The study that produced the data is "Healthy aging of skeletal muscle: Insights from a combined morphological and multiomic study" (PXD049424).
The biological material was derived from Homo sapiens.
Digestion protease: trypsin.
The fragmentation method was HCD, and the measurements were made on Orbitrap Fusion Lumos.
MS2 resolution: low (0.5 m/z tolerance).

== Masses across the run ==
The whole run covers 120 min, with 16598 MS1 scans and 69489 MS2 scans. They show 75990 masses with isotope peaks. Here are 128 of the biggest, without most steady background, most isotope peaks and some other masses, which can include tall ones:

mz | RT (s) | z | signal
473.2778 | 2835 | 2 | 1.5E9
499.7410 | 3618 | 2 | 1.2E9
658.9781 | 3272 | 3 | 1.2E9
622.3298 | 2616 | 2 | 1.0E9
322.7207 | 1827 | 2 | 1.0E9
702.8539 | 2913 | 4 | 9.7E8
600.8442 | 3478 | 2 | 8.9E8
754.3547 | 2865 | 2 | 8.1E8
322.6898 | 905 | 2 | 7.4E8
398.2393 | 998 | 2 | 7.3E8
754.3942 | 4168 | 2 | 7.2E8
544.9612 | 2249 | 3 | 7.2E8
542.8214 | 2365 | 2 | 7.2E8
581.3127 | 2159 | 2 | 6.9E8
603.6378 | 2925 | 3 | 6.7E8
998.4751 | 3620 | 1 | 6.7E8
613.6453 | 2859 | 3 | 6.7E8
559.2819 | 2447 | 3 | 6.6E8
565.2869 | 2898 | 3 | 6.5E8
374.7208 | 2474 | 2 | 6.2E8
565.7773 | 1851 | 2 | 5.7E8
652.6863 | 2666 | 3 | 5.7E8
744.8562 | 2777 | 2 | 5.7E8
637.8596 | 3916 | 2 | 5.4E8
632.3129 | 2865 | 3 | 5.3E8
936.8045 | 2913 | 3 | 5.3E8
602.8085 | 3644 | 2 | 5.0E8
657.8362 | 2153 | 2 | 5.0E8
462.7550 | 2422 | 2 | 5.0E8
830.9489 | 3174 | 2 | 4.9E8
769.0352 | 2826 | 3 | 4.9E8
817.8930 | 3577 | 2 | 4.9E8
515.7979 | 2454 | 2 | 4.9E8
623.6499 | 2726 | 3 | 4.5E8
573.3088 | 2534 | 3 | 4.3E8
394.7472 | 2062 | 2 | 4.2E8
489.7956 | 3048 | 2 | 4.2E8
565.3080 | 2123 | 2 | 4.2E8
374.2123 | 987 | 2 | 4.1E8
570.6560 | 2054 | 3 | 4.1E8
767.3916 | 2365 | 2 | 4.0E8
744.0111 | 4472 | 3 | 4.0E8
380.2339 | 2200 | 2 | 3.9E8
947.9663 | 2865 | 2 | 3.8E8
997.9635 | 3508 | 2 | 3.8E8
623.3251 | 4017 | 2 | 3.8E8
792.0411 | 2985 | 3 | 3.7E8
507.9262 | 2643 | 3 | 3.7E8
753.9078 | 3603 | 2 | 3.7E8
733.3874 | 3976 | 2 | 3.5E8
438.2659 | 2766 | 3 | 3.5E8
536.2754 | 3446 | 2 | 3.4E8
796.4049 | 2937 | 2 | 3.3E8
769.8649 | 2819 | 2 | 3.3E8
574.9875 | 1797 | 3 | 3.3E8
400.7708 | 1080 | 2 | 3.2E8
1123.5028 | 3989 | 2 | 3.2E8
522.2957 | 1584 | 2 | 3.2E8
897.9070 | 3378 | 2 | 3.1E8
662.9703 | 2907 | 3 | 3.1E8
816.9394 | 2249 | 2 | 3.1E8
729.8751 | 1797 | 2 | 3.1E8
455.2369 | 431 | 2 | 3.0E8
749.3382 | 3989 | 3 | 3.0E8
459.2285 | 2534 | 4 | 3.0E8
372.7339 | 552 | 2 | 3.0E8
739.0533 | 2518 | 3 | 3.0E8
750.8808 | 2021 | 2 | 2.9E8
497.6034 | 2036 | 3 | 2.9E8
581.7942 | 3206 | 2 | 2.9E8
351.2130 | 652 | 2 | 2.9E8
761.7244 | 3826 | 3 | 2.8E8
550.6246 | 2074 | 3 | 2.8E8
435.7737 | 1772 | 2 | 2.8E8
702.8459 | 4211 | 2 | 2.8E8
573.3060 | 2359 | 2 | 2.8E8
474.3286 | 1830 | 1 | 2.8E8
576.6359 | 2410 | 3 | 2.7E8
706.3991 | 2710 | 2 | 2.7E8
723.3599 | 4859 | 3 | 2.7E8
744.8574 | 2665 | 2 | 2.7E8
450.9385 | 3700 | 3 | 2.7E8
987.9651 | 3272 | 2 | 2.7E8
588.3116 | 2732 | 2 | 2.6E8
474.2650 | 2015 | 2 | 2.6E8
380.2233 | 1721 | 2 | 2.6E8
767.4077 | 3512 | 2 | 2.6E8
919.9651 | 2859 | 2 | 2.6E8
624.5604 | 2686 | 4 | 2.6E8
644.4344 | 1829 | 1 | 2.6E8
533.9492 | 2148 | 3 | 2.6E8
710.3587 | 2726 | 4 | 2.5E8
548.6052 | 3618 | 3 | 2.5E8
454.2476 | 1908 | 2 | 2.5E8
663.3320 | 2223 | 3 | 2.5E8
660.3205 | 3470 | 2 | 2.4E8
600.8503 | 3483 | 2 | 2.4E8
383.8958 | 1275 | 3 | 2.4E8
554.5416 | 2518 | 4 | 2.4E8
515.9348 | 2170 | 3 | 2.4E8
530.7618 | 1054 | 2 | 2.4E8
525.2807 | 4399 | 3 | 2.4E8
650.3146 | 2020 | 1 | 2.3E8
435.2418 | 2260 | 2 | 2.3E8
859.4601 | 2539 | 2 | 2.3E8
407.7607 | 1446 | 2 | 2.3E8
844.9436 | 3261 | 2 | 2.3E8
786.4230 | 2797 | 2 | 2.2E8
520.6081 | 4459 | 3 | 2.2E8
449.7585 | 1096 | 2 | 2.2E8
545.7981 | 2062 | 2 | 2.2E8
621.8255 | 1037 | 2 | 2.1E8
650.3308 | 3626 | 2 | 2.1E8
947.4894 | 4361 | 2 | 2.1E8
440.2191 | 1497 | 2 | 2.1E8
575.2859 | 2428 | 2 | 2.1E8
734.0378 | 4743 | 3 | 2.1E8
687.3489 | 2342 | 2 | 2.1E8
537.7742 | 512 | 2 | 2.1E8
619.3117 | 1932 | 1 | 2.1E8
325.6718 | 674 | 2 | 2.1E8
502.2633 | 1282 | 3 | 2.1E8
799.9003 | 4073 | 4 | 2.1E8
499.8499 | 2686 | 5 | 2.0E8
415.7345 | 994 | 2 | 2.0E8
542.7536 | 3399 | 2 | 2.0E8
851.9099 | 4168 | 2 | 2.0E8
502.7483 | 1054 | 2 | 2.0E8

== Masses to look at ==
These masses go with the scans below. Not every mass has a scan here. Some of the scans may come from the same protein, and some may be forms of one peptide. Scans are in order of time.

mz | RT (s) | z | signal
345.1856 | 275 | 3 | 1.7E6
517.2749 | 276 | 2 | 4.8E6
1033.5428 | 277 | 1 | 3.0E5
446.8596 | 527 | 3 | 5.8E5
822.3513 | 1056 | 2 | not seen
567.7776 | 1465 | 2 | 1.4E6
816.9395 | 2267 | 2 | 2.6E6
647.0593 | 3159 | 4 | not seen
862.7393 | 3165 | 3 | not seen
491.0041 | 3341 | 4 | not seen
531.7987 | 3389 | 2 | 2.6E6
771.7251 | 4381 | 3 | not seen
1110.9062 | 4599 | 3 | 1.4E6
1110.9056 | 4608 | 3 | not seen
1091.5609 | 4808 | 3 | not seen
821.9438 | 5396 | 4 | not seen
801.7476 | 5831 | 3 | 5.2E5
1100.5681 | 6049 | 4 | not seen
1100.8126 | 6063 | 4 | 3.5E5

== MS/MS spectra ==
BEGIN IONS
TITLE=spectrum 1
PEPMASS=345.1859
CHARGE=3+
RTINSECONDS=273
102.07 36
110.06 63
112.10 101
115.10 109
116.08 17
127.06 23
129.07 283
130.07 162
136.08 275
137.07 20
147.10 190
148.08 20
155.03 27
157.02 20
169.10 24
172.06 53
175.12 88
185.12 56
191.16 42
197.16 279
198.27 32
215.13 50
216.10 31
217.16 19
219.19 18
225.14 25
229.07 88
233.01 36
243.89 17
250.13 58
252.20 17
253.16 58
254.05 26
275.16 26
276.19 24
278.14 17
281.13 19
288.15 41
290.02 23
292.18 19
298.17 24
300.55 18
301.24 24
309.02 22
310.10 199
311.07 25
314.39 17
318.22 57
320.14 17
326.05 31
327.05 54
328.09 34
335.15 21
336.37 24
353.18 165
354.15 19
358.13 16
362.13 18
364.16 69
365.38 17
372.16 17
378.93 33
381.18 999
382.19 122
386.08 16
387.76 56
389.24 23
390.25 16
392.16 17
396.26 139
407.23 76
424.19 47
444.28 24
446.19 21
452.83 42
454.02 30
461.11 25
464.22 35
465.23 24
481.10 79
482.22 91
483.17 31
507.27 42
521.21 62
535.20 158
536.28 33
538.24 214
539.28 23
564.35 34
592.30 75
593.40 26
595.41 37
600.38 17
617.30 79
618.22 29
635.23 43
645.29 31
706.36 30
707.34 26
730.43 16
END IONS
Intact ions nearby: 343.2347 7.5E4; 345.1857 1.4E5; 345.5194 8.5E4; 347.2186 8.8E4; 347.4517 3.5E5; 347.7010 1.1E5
Identified fragments: 147.10 y1 +K, 310.10 y2 +Y, 424.19 y3 +N, 538.24 y5 +GG, 635.23 y6 +P, 396.26 y7++ +R, 129.07 y1-H2O, 381.18 b3-H2O, 535.20 b5-H2O, 136.08 imm. Y, 536.28 b5-H2O iso1, 539.28 y5 iso1
Ranking:
#1 EIRPGGNYK - confident, 99%

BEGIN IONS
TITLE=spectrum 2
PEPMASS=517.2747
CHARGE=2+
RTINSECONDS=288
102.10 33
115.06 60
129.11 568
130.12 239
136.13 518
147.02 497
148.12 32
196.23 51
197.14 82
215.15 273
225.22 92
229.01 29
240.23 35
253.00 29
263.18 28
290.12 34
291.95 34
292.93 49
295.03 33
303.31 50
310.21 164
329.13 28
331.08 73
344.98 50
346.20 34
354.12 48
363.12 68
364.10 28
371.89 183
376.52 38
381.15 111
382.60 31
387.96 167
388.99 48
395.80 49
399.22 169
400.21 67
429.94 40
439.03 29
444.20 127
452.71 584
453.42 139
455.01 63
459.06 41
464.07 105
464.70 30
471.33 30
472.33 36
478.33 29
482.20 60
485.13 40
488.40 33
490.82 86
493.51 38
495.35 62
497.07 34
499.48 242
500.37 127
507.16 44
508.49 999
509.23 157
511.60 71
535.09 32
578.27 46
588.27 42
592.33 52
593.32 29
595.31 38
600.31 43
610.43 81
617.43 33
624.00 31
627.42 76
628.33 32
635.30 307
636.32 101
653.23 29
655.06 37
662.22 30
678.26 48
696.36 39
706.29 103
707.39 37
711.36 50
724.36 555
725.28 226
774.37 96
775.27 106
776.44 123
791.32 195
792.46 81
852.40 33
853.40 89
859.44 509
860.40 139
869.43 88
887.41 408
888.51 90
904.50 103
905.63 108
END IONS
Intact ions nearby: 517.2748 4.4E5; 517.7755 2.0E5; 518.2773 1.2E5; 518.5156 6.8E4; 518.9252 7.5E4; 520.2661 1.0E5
The same neutral mass as scan 1, in a different charge state and at about the same time. Shared peaks include scan 1's y1, y2 and y6.
Identified fragments: 147.02 y1 +K, 310.21 y2 +Y, 635.30 y6, 791.32 y7 +R, 904.50 y8 +I, 452.71 y8++, 399.22 b3 +EIR, 610.43 b6 +PGG, 724.36 b7 +N, 887.41 b8 +Y, 129.11 y1-H2O, 774.37 y7-NH3, 381.15 b3-H2O, 478.33 b4-H2O, 592.33 b6-H2O, 706.29 b7-H2O, 869.43 b8-H2O, 102.10 a1, 215.15 a2, 696.36 a7, 508.49 precursor-H2O++, 136.13 imm. Y, 636.32 y6 iso1, 725.28 b7 iso1, 792.46 y7 iso1, 888.51 b8 iso1
Ranking:
#1 EIRPGGNYK - confident, 99%

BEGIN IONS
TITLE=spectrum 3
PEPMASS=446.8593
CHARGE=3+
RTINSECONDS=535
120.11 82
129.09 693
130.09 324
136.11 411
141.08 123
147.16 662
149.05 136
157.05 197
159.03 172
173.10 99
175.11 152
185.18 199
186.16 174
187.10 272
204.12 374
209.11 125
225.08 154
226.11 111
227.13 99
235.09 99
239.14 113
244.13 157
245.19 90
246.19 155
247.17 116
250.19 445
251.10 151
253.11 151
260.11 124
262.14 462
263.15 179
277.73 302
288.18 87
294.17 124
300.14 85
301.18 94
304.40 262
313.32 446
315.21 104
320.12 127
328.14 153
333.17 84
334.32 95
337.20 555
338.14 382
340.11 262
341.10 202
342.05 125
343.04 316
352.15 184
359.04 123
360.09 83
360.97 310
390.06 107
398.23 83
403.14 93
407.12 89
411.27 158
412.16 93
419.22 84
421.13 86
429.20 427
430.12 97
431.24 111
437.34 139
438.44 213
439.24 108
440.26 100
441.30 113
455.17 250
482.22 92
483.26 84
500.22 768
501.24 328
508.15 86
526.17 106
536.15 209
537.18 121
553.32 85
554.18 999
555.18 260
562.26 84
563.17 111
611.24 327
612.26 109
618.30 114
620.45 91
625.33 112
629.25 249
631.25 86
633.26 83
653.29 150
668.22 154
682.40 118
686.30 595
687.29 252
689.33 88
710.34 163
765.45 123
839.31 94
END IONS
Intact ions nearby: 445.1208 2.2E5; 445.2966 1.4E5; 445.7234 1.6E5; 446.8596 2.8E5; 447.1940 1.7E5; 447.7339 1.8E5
Identified fragments: 147.16 y1 +K, 250.19 y2 +C, 337.20 y3 +S, 500.22 y4 +Y, 629.25 y5 +E, 686.30 y6 +G, 620.45 y11++, 352.15 b3 +VDH, 554.18 b5 +SD, 277.73 b5++, 653.29 b6 +V, 710.34 b7 +G, 839.31 b8 +E, 129.09 y1-H2O, 320.12 y3-NH3, 482.22 y4-H2O, 187.10 a2, 136.11 imm. Y, 501.24 y4 iso1, 555.18 b5 iso1, 687.29 y6 iso1
Ranking:
#1 VDHSDVGEYSCK - confident, 99%

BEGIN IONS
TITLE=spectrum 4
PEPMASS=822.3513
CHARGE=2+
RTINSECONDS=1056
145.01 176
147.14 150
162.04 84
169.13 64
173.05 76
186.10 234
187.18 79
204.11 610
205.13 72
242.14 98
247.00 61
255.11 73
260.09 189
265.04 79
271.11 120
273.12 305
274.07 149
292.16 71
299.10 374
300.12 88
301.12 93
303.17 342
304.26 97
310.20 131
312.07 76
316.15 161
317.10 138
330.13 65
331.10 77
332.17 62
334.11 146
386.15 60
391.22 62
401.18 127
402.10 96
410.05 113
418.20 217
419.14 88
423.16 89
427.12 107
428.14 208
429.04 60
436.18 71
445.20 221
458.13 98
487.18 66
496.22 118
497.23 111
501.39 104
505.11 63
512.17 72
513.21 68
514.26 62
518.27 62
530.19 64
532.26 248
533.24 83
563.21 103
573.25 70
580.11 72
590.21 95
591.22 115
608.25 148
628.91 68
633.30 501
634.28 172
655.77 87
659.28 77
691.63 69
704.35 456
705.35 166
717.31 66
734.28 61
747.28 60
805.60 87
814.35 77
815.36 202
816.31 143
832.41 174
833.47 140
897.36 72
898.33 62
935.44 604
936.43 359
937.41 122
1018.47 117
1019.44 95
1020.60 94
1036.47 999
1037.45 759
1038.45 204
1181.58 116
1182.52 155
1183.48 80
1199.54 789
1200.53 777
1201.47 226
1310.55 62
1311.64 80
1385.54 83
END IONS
Identified fragments: 147.14 y1 +K, 204.11 y2 +G, 303.17 y3 +V, 418.20 y4 +D, 532.26 y5 +N, 633.30 y6 +T, 704.35 y7 +A, 832.41 y8 +Q, 935.44 y9 +C, 1036.47 y10 +T, 1199.54 y11 +Y, 173.05 b2 +GD, 260.09 b3 +S, 317.10 b4 +G, 445.20 b5 +Q, 608.25 b6 +Y, 186.10 y2-H2O, 401.18 y4-NH3, 815.36 y8-NH3, 1018.47 y10-H2O, 1182.52 y11-NH3, 1310.55 y12-NH3, 242.14 b3-H2O, 299.10 b4-H2O, 427.12 b5-H2O, 428.14 b5-NH3, 590.21 b6-H2O, 591.22 b6-NH3, 145.01 a2, 429.04 b5-NH3 iso1, 533.24 y5 iso1, 634.28 y6 iso1, 705.35 y7 iso1, 936.43 y9 iso1, 1037.45 y10 iso1, 1183.48 y11-NH3 iso1
Ranking:
#1 GDSGQYTCQATNDVGK - confident, 99%

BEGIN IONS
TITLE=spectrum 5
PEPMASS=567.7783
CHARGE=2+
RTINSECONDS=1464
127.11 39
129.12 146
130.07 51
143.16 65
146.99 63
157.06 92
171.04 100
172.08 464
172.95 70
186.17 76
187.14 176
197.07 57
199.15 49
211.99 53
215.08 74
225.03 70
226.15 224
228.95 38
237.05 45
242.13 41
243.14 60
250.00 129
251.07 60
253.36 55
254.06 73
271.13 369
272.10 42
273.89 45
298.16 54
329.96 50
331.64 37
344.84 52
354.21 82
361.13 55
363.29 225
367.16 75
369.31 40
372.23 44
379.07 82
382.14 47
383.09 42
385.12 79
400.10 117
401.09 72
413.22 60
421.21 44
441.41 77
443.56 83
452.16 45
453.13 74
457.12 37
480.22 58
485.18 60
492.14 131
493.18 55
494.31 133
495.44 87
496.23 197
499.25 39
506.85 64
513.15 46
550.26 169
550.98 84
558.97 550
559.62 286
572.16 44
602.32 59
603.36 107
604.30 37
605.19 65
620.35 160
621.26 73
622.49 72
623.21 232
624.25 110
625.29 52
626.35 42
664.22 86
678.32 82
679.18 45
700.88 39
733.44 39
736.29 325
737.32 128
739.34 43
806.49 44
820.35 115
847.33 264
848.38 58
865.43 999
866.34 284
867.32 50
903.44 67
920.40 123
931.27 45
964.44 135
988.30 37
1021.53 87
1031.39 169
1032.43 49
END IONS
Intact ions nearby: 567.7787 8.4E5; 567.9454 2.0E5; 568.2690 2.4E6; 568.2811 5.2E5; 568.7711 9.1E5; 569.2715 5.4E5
Identified fragments: 146.99 y1 +K, 250.00 y2 +C, 379.07 y3 +E, 492.14 y4 +L, 620.35 y5 +Q, 733.44 y6 +I, 820.35 y7 +S, 129.12 y1-H2O, 361.13 y3-H2O, 602.32 y5-H2O, 298.16 b3-NH3, 385.12 b4-NH3, 739.34 b7-NH3, 558.97 precursor-H2O++, 493.18 y4 iso1, 621.26 y5 iso1
Ranking:
#1 QGESIQLECK - confident, 99%

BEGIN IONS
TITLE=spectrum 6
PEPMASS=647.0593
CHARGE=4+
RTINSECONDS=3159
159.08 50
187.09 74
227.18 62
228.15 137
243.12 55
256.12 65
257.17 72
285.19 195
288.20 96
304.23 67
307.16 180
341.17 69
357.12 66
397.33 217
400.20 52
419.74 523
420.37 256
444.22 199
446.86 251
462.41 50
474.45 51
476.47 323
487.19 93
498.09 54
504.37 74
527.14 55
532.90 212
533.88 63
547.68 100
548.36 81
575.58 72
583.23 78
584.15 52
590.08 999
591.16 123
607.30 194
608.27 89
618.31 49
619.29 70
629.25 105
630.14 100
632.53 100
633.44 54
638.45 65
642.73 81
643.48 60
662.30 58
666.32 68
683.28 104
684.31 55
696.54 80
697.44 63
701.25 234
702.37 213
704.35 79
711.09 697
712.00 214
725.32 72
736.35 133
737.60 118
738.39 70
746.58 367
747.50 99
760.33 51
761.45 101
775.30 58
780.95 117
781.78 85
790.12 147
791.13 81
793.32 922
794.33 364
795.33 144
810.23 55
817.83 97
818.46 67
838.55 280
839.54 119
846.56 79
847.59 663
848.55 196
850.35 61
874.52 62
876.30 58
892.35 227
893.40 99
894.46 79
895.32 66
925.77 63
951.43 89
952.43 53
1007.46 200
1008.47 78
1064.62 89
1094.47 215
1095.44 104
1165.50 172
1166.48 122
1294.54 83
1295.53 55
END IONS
Identified fragments: 307.16 y2 +C[Carbamidomethyl]K, 444.22 y3 +H, 607.30 y4 +Y, 304.23 y4++, 736.35 y5 +E, 793.32 y6 +G, 397.33 y6++, 892.35 y7 +V, 446.86 y7++, 1007.46 y8 +D, 504.37 y8++, 1094.47 y9 +S, 1165.50 y10 +A, 1294.54 y11 +E, 704.35 y12++ +L, 761.45 y13++ +N, 817.83 y14++ +L, 629.25 y16+++ +HI, 285.19 b2 +HF, 400.20 b3 +D, 701.25 b6 +TSL, 419.74 b7++ +H, 951.43 b8 +I, 476.47 b8++, 1064.62 b9 +L, 532.90 b9++, 590.08 b10++ +N, 711.09 b12++ +LE, 746.58 b13++ +A, 790.12 b14++ +S, 847.59 b15++ +D, 775.30 y6-H2O, 683.28 b6-H2O, 780.95 b14-H2O++, 257.17 a2, 838.55 b15-H2O++ or b7, 642.73 precursor-H2O++++, 608.27 y4 iso1, 684.31 b6-H2O iso1, 794.33 y6 iso1, 893.40 y7 iso1, 952.43 b8 iso1, 1008.47 y8 iso1, 1095.44 y9 iso1, 1166.48 y10 iso1, 1295.53 y11 iso1
Ranking:
#1 HFDTSLHILNLEASDVGEYHC[Carbamidomethyl]K - confident, 99%

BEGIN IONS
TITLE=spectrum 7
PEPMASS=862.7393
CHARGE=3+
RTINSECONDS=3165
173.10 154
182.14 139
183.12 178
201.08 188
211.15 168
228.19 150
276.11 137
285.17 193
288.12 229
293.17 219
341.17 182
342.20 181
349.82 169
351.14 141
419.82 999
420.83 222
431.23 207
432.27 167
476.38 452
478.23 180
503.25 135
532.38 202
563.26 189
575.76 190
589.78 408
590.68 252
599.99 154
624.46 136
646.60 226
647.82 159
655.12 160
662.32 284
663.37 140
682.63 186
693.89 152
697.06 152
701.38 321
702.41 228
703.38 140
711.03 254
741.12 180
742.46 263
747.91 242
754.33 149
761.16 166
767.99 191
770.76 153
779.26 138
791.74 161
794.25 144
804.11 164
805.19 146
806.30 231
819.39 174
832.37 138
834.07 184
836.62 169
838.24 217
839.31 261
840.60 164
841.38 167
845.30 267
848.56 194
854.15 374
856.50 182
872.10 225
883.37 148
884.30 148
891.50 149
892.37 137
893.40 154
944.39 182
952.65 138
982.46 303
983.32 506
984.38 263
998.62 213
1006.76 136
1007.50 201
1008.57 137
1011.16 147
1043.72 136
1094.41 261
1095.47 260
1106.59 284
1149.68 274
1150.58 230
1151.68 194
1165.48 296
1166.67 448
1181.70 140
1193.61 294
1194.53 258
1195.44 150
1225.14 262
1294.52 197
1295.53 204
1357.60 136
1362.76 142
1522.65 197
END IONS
Identified fragments: nothing assigned
Ranking: unknown

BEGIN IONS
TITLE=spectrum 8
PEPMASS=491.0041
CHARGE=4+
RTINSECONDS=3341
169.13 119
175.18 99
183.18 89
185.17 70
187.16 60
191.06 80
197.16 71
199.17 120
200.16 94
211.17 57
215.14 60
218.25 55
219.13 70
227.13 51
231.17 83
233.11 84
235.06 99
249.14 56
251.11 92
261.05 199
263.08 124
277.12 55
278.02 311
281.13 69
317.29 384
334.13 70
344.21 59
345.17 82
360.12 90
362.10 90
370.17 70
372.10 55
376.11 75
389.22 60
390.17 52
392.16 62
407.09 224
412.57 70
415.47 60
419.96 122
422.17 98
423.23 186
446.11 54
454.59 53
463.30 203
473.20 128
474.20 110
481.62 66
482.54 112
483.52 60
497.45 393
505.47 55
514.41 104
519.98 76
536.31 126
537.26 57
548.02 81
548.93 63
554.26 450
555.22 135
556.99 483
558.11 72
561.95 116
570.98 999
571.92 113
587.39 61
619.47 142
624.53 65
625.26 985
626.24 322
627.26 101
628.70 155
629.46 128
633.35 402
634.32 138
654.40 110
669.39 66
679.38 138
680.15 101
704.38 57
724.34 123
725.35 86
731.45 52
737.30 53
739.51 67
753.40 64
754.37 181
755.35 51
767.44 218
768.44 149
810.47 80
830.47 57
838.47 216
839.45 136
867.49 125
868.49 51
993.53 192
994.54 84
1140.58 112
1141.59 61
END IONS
Identified fragments: 175.18 y1 +R, 278.02 y2 +C, 407.09 y3 +E, 554.26 y4 +F, 625.26 y5 +A, 724.34 y6 +V, 753.40 y13++, 993.53 b9, 497.45 b9++, 1140.58 b10 +F, 570.98 b10++, 619.47 b11++ +P, 261.05 y2-NH3, 389.22 y3-H2O, 561.95 b10-H2O++ or b15+++, 555.22 y4 iso1, 626.24 y5 iso1, 994.54 b9 iso1, 1141.59 b10 iso1
Ranking:
#1 LKDVHETLGFPVAFECR - confident, 99%

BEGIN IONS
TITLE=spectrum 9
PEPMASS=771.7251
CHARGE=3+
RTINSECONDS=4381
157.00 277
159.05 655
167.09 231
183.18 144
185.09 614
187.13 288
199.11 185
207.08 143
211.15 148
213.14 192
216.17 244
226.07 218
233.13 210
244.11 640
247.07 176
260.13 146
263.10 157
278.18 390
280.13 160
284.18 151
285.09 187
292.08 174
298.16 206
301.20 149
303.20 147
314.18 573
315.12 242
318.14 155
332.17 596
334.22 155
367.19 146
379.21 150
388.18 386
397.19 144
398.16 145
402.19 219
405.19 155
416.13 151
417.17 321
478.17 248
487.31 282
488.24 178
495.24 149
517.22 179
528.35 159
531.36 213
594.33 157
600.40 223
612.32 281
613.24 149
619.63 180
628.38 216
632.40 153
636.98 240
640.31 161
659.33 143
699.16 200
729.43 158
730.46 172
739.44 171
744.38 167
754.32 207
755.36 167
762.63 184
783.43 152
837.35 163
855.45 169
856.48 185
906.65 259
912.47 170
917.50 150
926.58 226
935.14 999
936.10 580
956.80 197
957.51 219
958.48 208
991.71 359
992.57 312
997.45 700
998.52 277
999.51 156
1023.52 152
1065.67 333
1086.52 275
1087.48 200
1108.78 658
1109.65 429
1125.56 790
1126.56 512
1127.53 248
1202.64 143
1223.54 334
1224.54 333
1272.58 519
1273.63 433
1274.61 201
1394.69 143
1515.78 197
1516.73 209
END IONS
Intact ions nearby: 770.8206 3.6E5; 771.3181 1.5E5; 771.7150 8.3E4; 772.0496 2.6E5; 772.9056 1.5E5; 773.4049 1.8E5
Identified fragments: 301.20 y3 +GPK, 388.18 y4 +S, 487.31 y5 +V, 600.40 y6 +I, 729.43 y7 +E, 997.45 y10 +D[Dehydrated]GN, 1125.56 y11 +Q, 1272.58 y12 +F, 636.98 y12++, 1515.78 y14 +GW, 956.80 y18++, 991.71 y19++ +A, 187.13 b2 +VS, 402.19 b5 +GSA, 612.32 b7 +PI, 855.45 b10 +SVG, 659.33 b13++ +WFQ, 284.18 y3-NH3, 594.33 b7-H2O, 1023.52 b11-H2O, 216.17 a3, 226.07 b3-H2O or y2-H2O, 244.11 y2 or b3, 159.05 imm. W, 613.24 b7 iso1, 998.52 y10 iso1, 1126.56 y11 iso1, 1273.63 y12 iso1, 1516.73 y14 iso1
Ranking:
#1 VSGSAPISVGWFQD[Dehydrated]GNEIVSGPK - leaning, 80%

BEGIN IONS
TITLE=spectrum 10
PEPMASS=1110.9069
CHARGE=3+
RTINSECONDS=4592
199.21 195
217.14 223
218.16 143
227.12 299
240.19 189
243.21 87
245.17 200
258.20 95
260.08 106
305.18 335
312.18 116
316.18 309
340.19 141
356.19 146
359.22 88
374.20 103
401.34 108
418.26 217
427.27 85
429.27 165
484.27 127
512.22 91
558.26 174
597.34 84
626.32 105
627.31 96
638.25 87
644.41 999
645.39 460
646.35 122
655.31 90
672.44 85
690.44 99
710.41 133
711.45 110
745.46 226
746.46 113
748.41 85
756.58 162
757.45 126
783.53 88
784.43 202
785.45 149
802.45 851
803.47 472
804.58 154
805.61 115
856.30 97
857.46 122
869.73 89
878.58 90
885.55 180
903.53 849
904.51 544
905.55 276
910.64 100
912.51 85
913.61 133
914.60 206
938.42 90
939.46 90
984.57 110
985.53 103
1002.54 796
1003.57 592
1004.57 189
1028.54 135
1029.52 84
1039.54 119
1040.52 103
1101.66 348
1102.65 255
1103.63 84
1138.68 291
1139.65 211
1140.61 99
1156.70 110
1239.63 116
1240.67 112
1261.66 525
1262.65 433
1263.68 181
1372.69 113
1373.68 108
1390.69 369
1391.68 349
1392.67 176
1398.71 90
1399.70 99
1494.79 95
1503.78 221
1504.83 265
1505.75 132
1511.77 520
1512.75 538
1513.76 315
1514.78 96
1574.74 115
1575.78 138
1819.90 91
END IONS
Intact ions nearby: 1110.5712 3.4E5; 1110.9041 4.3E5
Identified fragments: 218.16 y2 +AK, 305.18 y3 +S, 418.26 y4 +L, 644.41 y6 +PE, 745.46 y7 +T, 802.45 y8 +G, 903.53 y9 +T, 1002.54 y10 +V, 1101.66 y11 +V, 1261.66 y12 +C[Carbamidomethyl], 1390.69 y13 +E, 1503.78 y14 +L, 1574.74 y15 +A, 227.12 b2 +II, 356.19 b3 +E, 484.27 b4 +K, 710.41 b6 +PE, 938.42 b8 +PM, 1039.54 b9 +T, 1138.68 b10 +V, 1239.63 b11 +T, 1511.77 b14 +TGN, 756.58 b14++, 878.58 b16++ +PF, 626.32 y6-H2O, 784.43 y8-H2O, 984.57 y10-H2O, 1372.69 y13-H2O, 1494.79 b14-NH3, 199.21 a2, 645.39 y6 iso1, 746.46 y7 iso1, 803.47 y8 iso1, 904.51 y9 iso1, 1003.57 y10 iso1, 1102.65 y11 iso1, 1139.65 b10 iso1, 1240.67 b11 iso1, 1262.65 y12 iso1, 1391.68 y13 iso1, 1575.78 y15 iso1
Ranking:
#1 IIEKPEPMTVTTGNPFALEC[Carbamidomethyl]VVTGTPELSAK via the M+1 peak - leaning, 80%

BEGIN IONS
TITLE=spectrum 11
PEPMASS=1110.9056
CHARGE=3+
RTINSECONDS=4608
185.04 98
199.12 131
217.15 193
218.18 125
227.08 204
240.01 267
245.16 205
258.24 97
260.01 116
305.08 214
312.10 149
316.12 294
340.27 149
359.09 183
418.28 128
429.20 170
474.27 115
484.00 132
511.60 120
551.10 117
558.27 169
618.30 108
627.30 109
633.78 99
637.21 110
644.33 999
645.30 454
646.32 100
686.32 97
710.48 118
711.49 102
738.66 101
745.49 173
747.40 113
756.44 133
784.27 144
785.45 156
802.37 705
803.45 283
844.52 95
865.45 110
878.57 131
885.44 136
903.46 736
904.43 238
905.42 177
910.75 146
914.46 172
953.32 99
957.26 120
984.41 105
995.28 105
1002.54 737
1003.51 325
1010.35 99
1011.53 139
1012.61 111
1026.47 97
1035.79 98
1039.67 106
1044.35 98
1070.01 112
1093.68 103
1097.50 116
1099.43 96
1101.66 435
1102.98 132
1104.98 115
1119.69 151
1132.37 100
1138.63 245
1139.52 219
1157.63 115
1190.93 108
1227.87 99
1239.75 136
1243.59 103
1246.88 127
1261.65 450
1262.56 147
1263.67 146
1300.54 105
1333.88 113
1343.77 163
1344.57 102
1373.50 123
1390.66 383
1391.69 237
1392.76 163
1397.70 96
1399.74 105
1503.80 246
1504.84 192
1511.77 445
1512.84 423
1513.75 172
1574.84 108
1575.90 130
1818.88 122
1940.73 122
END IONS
Identified fragments: 218.18 y2 +AK, 305.08 y3 +S, 418.28 y4 +L, 644.33 y6 +PE, 745.49 y7 +T, 802.37 y8 +G, 903.46 y9 +T, 1002.54 y10 +V, 1101.66 y11 +V, 1261.65 y12 +C[Carbamidomethyl], 1390.66 y13 +E, 1503.80 y14 +L, 1574.84 y15 +A, 1818.88 y17 +PF, 227.08 b2 +II, 710.48 b6, 1039.67 b9 +PMT, 1138.63 b10 +V, 1239.75 b11 +T, 1397.70 b13 +TG, 1511.77 b14 +N, 756.44 b14++, 878.57 b16++ +PF, 914.46 b17++ +A, 1343.77 b25++, 627.30 y6-NH3, 885.44 y9-H2O, 1243.59 y12-H2O, 199.12 a2, 1011.53 a9, 645.30 y6 iso1, 803.45 y8 iso1, 904.43 y9 iso1, 1003.51 y10 iso1, 1139.52 b10 iso1, 1262.56 y12 iso1, 1391.69 y13 iso1, 1504.84 y14 iso1, 1512.84 b14 iso1, 1575.90 y15 iso1
Ranking:
#1 IIEKPEPMTVTTGNPFALEC[Carbamidomethyl]VVTGTPELSAK via the M+1 peak - leaning, 80%
#2 IIEKPEPMTVTTGN[Deamidated]PFALEC[Carbamidomethyl]VVTGTPELSAK - doubtful, 5%

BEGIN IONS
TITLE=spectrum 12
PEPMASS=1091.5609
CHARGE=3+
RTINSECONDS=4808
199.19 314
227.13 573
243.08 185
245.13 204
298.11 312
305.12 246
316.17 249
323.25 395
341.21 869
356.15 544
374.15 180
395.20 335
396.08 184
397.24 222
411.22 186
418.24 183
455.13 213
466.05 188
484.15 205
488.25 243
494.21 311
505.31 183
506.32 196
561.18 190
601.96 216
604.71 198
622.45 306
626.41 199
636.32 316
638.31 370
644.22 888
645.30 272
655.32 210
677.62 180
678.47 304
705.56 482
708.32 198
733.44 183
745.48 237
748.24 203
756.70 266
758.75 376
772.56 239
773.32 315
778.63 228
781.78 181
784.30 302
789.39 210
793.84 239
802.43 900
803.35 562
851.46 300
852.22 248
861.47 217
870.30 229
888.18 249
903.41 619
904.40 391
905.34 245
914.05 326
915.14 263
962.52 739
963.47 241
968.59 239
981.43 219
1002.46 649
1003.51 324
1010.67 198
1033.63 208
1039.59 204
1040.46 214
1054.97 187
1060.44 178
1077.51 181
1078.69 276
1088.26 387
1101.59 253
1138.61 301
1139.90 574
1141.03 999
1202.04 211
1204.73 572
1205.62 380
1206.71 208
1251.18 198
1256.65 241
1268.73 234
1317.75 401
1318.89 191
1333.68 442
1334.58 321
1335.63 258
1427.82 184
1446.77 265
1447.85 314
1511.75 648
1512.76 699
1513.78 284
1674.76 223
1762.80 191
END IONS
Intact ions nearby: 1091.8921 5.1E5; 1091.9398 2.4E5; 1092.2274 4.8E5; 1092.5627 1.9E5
Identified fragments: 305.12 y3 +SAK, 418.24 y4 +L, 644.22 y6 +PE, 745.48 y7 +T, 802.43 y8 +G, 903.41 y9 +T, 1002.46 y10 +V, 1101.59 y11 +V, 1204.73 y12 +C, 1333.68 y13 +E, 1446.77 y14 +L, 227.13 b2 +II, 356.15 b3 +E, 484.15 b4 +K, 243.08 b4++, 1039.59 b9, 1138.61 b10 +V, 1511.75 b14, 914.05 b17++ +PFA, 789.39 b7-H2O, 1077.51 b20-H2O++, 199.19 a2, 645.30 y6 iso1, 803.35 y8 iso1, 904.40 y9 iso1, 1003.51 y10 iso1, 1205.62 y12 iso1, 1334.58 y13 iso1, 1512.76 b14 iso1
Ranking:
#1 IIEKPEPMTVTTGNPFALECVVTGTPELSAK - confident, 99%

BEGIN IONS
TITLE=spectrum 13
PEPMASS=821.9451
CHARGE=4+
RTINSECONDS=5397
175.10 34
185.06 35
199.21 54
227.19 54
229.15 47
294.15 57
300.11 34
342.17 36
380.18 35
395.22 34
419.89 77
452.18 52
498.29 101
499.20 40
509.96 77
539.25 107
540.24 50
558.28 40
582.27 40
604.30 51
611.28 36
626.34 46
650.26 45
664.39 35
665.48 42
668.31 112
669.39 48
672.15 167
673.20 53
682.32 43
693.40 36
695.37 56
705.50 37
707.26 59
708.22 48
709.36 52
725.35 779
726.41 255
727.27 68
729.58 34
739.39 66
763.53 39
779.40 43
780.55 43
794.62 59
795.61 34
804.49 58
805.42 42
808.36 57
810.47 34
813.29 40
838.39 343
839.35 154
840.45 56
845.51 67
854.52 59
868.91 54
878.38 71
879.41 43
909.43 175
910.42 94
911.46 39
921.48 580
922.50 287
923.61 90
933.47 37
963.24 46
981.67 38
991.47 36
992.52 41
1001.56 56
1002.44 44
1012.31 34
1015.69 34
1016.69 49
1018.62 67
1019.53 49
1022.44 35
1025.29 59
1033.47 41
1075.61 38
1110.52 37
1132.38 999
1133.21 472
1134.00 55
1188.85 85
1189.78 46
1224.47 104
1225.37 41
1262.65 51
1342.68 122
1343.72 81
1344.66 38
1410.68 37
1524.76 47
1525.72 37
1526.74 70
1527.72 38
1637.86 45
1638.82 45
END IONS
Identified fragments: 294.15 y2 +FK, 395.22 y3 +T, 452.18 y4 +G, 539.25 y5 +S, 668.31 y6 +E, 725.35 y7 +G, 838.39 y8 +L, 909.43 y9 +A, 1022.44 y10 +L, 227.19 b2 +LI, 693.40 b6, 921.48 b8 +EV, 1018.62 b9 +P, 558.28 b10++ +P, 1262.65 b11 +F, 1524.76 b13 +FD, 1637.86 b14 +L, 981.67 b17++ +KPV, 1132.38 b20++ +SVD, 1188.85 b21++ +L, 1224.47 b22++ +A, 650.26 y6-H2O, 804.49 b7-H2O, 199.21 a2, 540.24 y5 iso1, 669.39 y6 iso1, 726.41 y7 iso1, 839.35 y8 iso1, 910.42 y9 iso1, 922.50 b8 iso1, 1019.53 b9 iso1, 1525.72 b13 iso1, 1638.82 b14 iso1
Ranking:
#1 LILSEHEVPPFFDLKPVSVDLALGESGTFK - confident, 99%

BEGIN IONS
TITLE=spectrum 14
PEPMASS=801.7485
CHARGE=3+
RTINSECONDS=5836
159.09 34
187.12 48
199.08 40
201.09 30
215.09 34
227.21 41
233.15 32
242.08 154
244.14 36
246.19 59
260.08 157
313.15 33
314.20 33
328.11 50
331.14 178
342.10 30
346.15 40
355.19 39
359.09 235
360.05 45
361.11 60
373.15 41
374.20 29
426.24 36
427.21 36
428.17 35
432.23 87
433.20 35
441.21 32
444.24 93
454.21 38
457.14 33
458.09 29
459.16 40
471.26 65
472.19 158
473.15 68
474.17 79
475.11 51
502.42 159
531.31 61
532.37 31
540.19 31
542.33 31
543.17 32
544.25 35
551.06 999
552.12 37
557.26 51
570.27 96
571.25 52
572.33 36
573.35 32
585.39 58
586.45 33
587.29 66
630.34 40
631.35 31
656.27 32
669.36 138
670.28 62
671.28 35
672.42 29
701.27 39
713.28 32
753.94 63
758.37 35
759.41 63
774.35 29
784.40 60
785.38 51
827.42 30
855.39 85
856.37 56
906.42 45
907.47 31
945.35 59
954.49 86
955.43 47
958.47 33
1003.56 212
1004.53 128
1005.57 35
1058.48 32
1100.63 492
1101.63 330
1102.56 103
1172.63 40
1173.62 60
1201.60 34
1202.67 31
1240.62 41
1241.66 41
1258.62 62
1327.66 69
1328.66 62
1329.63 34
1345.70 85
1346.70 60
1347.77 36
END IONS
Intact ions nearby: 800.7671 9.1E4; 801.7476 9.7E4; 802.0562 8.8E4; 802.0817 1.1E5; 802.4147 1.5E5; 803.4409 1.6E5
Identified fragments: 246.19 y2 +VK, 432.23 y3 +W, 531.31 y4 +V, 630.34 y5 +V, 759.41 y6 +E, 906.42 y7 +F, 1003.56 y8 +P, 502.42 y8++, 1100.63 y9 +P, 551.06 y9++, 1201.60 y10 +T, 1258.62 y11 +G, 1345.70 y12 +S, 1173.62 y21++, 260.08 b3 +GSD, 359.09 b4 +V, 472.19 b5 +I, 585.39 b6 +L, 713.28 b7 +Q, 945.35 b9 +CE, 1058.48 b10 +I, 242.08 b3-H2O, 331.14 a4, 444.24 a5, 159.09 imm. W, 360.05 b4 iso1, 433.20 y3 iso1, 473.15 b5 iso1, 907.47 y7 iso1, 1004.53 y8 iso1, 1101.63 y9 iso1, 1346.70 y12 iso1
Ranking:
#1 GSDVILQCEISGTPPFEVVWVK - confident, 99%

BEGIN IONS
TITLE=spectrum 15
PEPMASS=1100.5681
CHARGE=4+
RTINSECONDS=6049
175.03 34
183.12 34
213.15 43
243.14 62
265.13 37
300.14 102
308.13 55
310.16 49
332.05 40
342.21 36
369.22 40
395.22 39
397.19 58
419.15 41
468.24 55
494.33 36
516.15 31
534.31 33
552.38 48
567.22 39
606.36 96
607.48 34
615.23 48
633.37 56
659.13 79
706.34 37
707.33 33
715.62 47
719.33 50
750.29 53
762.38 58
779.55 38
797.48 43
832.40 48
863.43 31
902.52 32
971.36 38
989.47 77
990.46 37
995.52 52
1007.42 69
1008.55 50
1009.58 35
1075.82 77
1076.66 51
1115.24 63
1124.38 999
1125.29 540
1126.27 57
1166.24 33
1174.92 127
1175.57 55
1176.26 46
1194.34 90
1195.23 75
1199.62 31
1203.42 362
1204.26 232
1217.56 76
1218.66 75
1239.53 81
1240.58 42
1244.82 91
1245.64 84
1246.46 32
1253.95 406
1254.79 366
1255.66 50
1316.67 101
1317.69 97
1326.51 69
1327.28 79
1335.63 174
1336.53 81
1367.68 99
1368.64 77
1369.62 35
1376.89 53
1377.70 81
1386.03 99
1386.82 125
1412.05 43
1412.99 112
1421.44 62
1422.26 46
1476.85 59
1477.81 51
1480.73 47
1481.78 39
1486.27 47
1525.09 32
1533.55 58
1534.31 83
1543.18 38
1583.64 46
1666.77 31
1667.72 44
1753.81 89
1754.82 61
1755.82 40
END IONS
Identified fragments: 175.03 y1 +R, 606.36 y5, 719.33 y6 +I, 832.40 y7 +L, 995.52 y8 +Y, 1239.53 y10 +DE, 1367.68 y11 +K, 1480.73 y12 +I, 1666.77 y13 +W, 1753.81 y14 +S, 1174.92 y20++, 1203.42 y21++ +G, 1253.95 y22++ +T, 1335.63 y23++ +Y, 1386.03 y24++ +T, 1421.44 y25++ +A, 300.14 b3 +LAD, 534.31 b5 +FS, 633.37 b6 +V, 762.38 b7 +E, 863.43 b8 +T, 1007.42 b10 +GS, 1217.56 b12 +PI, 1316.67 b13 +V, 1194.34 y21-H2O++, 1244.82 y22-H2O++, 989.47 b10-H2O, 1199.62 b12-H2O, 1124.38 y9 or y19++, 607.48 y5 iso1, 990.46 b10-H2O iso1, 1008.55 b10 iso1, 1240.58 y10 iso1, 1317.69 b13 iso1, 1368.64 y11 iso1, 1481.78 y12 iso1, 1754.82 y14 iso1
Ranking:
#1 LADFSVETGSPIVLEATYTGTPPISVSWIKDEYLISQSER - fairly confident, 90%

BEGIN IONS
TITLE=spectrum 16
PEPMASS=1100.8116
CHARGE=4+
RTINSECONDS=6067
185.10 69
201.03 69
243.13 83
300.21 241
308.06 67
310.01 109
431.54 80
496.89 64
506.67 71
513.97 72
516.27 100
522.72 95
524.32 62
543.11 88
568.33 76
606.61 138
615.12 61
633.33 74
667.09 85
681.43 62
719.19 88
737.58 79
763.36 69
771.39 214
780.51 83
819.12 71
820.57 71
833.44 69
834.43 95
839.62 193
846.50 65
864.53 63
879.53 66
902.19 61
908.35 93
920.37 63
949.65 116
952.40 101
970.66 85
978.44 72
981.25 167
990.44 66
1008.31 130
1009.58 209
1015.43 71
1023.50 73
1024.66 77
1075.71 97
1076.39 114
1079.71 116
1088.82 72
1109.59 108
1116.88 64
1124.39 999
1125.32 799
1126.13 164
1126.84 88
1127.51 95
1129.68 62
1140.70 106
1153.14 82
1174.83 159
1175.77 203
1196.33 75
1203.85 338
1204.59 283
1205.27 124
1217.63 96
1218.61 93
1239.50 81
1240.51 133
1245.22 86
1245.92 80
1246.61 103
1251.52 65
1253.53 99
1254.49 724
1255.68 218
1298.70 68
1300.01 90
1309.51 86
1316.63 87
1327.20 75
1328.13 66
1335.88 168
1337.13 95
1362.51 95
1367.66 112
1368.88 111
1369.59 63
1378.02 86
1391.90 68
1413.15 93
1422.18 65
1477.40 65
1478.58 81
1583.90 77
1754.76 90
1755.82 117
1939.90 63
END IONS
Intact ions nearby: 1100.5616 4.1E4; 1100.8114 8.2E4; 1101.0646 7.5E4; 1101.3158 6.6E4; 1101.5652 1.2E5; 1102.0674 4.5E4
Identified fragments: 833.44 y7, 1240.51 y10 +DEY, 834.43 y13++ +WIK, 1754.76 y14 +S, 1124.39 y19++, 1203.85 y21++ +GT, 1254.49 y22++ +T, 1335.88 y23++ +Y, 185.10 b2 +LA, 300.21 b3 +D, 633.33 b6 +FSV, 920.37 b9 +ETG, 1217.63 b12 +SPI, 1316.63 b13 +V, 978.44 y8-H2O, 1245.22 y22-H2O++, 1477.40 y26-H2O++, 516.27 b5-H2O, 1298.70 b13-H2O, 1367.66 b27++ or y37+++, 1755.82 y14 iso1
Ranking:
#1 LADFSVETGSPIVLEATYTGTPPISVSWIKDEYLISQ[Deamidated]SER - doubtful, 20%
#2 LADFSVETGSPIVLEATYTGTPPISVSWIKDEYLISQSER via the M+1 peak - doubtful, 15%

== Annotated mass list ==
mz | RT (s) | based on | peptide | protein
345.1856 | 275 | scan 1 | EIRPGGNYK | TTN
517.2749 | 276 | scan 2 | EIRPGGNYK | TTN
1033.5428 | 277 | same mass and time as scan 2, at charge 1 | EIRPGGNYK | TTN
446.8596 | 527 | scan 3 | VDHSDVGEYSCK | TTN
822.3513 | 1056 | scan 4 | GDSGQYTCQATNDVGK | TTN
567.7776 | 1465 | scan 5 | QGESIQLECK | TTN
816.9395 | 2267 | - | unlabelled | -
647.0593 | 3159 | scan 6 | HFDTSLHILNLEASDVGEYHC[Carbamidomethyl]K | TTN
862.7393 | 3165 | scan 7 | unlabelled | -
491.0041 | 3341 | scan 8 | LKDVHETLGFPVAFECR | TTN
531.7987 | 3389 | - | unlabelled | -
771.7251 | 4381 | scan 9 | VSGSAPISVGWFQD[Dehydrated]GNEIVSGPK (uncertain) | TTN, if the peptide is right
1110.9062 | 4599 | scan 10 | IIEKPEPMTVTTGNPFALEC[Carbamidomethyl]VVTGTPELSAK via the M+1 peak (uncertain) | TTN, if the peptide is right
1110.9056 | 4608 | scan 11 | IIEKPEPMTVTTGNPFALEC[Carbamidomethyl]VVTGTPELSAK via the M+1 peak (uncertain) | TTN
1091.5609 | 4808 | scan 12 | IIEKPEPMTVTTGNPFALECVVTGTPELSAK | TTN
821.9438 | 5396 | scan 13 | LILSEHEVPPFFDLKPVSVDLALGESGTFK | TTN
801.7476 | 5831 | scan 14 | GSDVILQCEISGTPPFEVVWVK | TTN
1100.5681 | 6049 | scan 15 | LADFSVETGSPIVLEATYTGTPPISVSWIKDEYLISQSER | TTN
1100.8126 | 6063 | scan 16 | LADFSVETGSPIVLEATYTGTPPISVSWIKDEYLISQ[Deamidated]SER (only a guess) | TTN, if the peptide is right

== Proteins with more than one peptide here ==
- Scans 1, 2, 3, 4, 5, 6, 8, 11, 12, 13, 14 and 15: 10 peptides of Titin (TTN, Q8WZ42). These scans cover residues 7263-7278, 7305-7314, 7399-7420, 7437-7458, 7574-7604, 7860-7899, 8009-8020, 8049-8065, 8130-8159 and 8178-8186 of its 34350 residues. Scans 9, 10 and 16 may belong here too.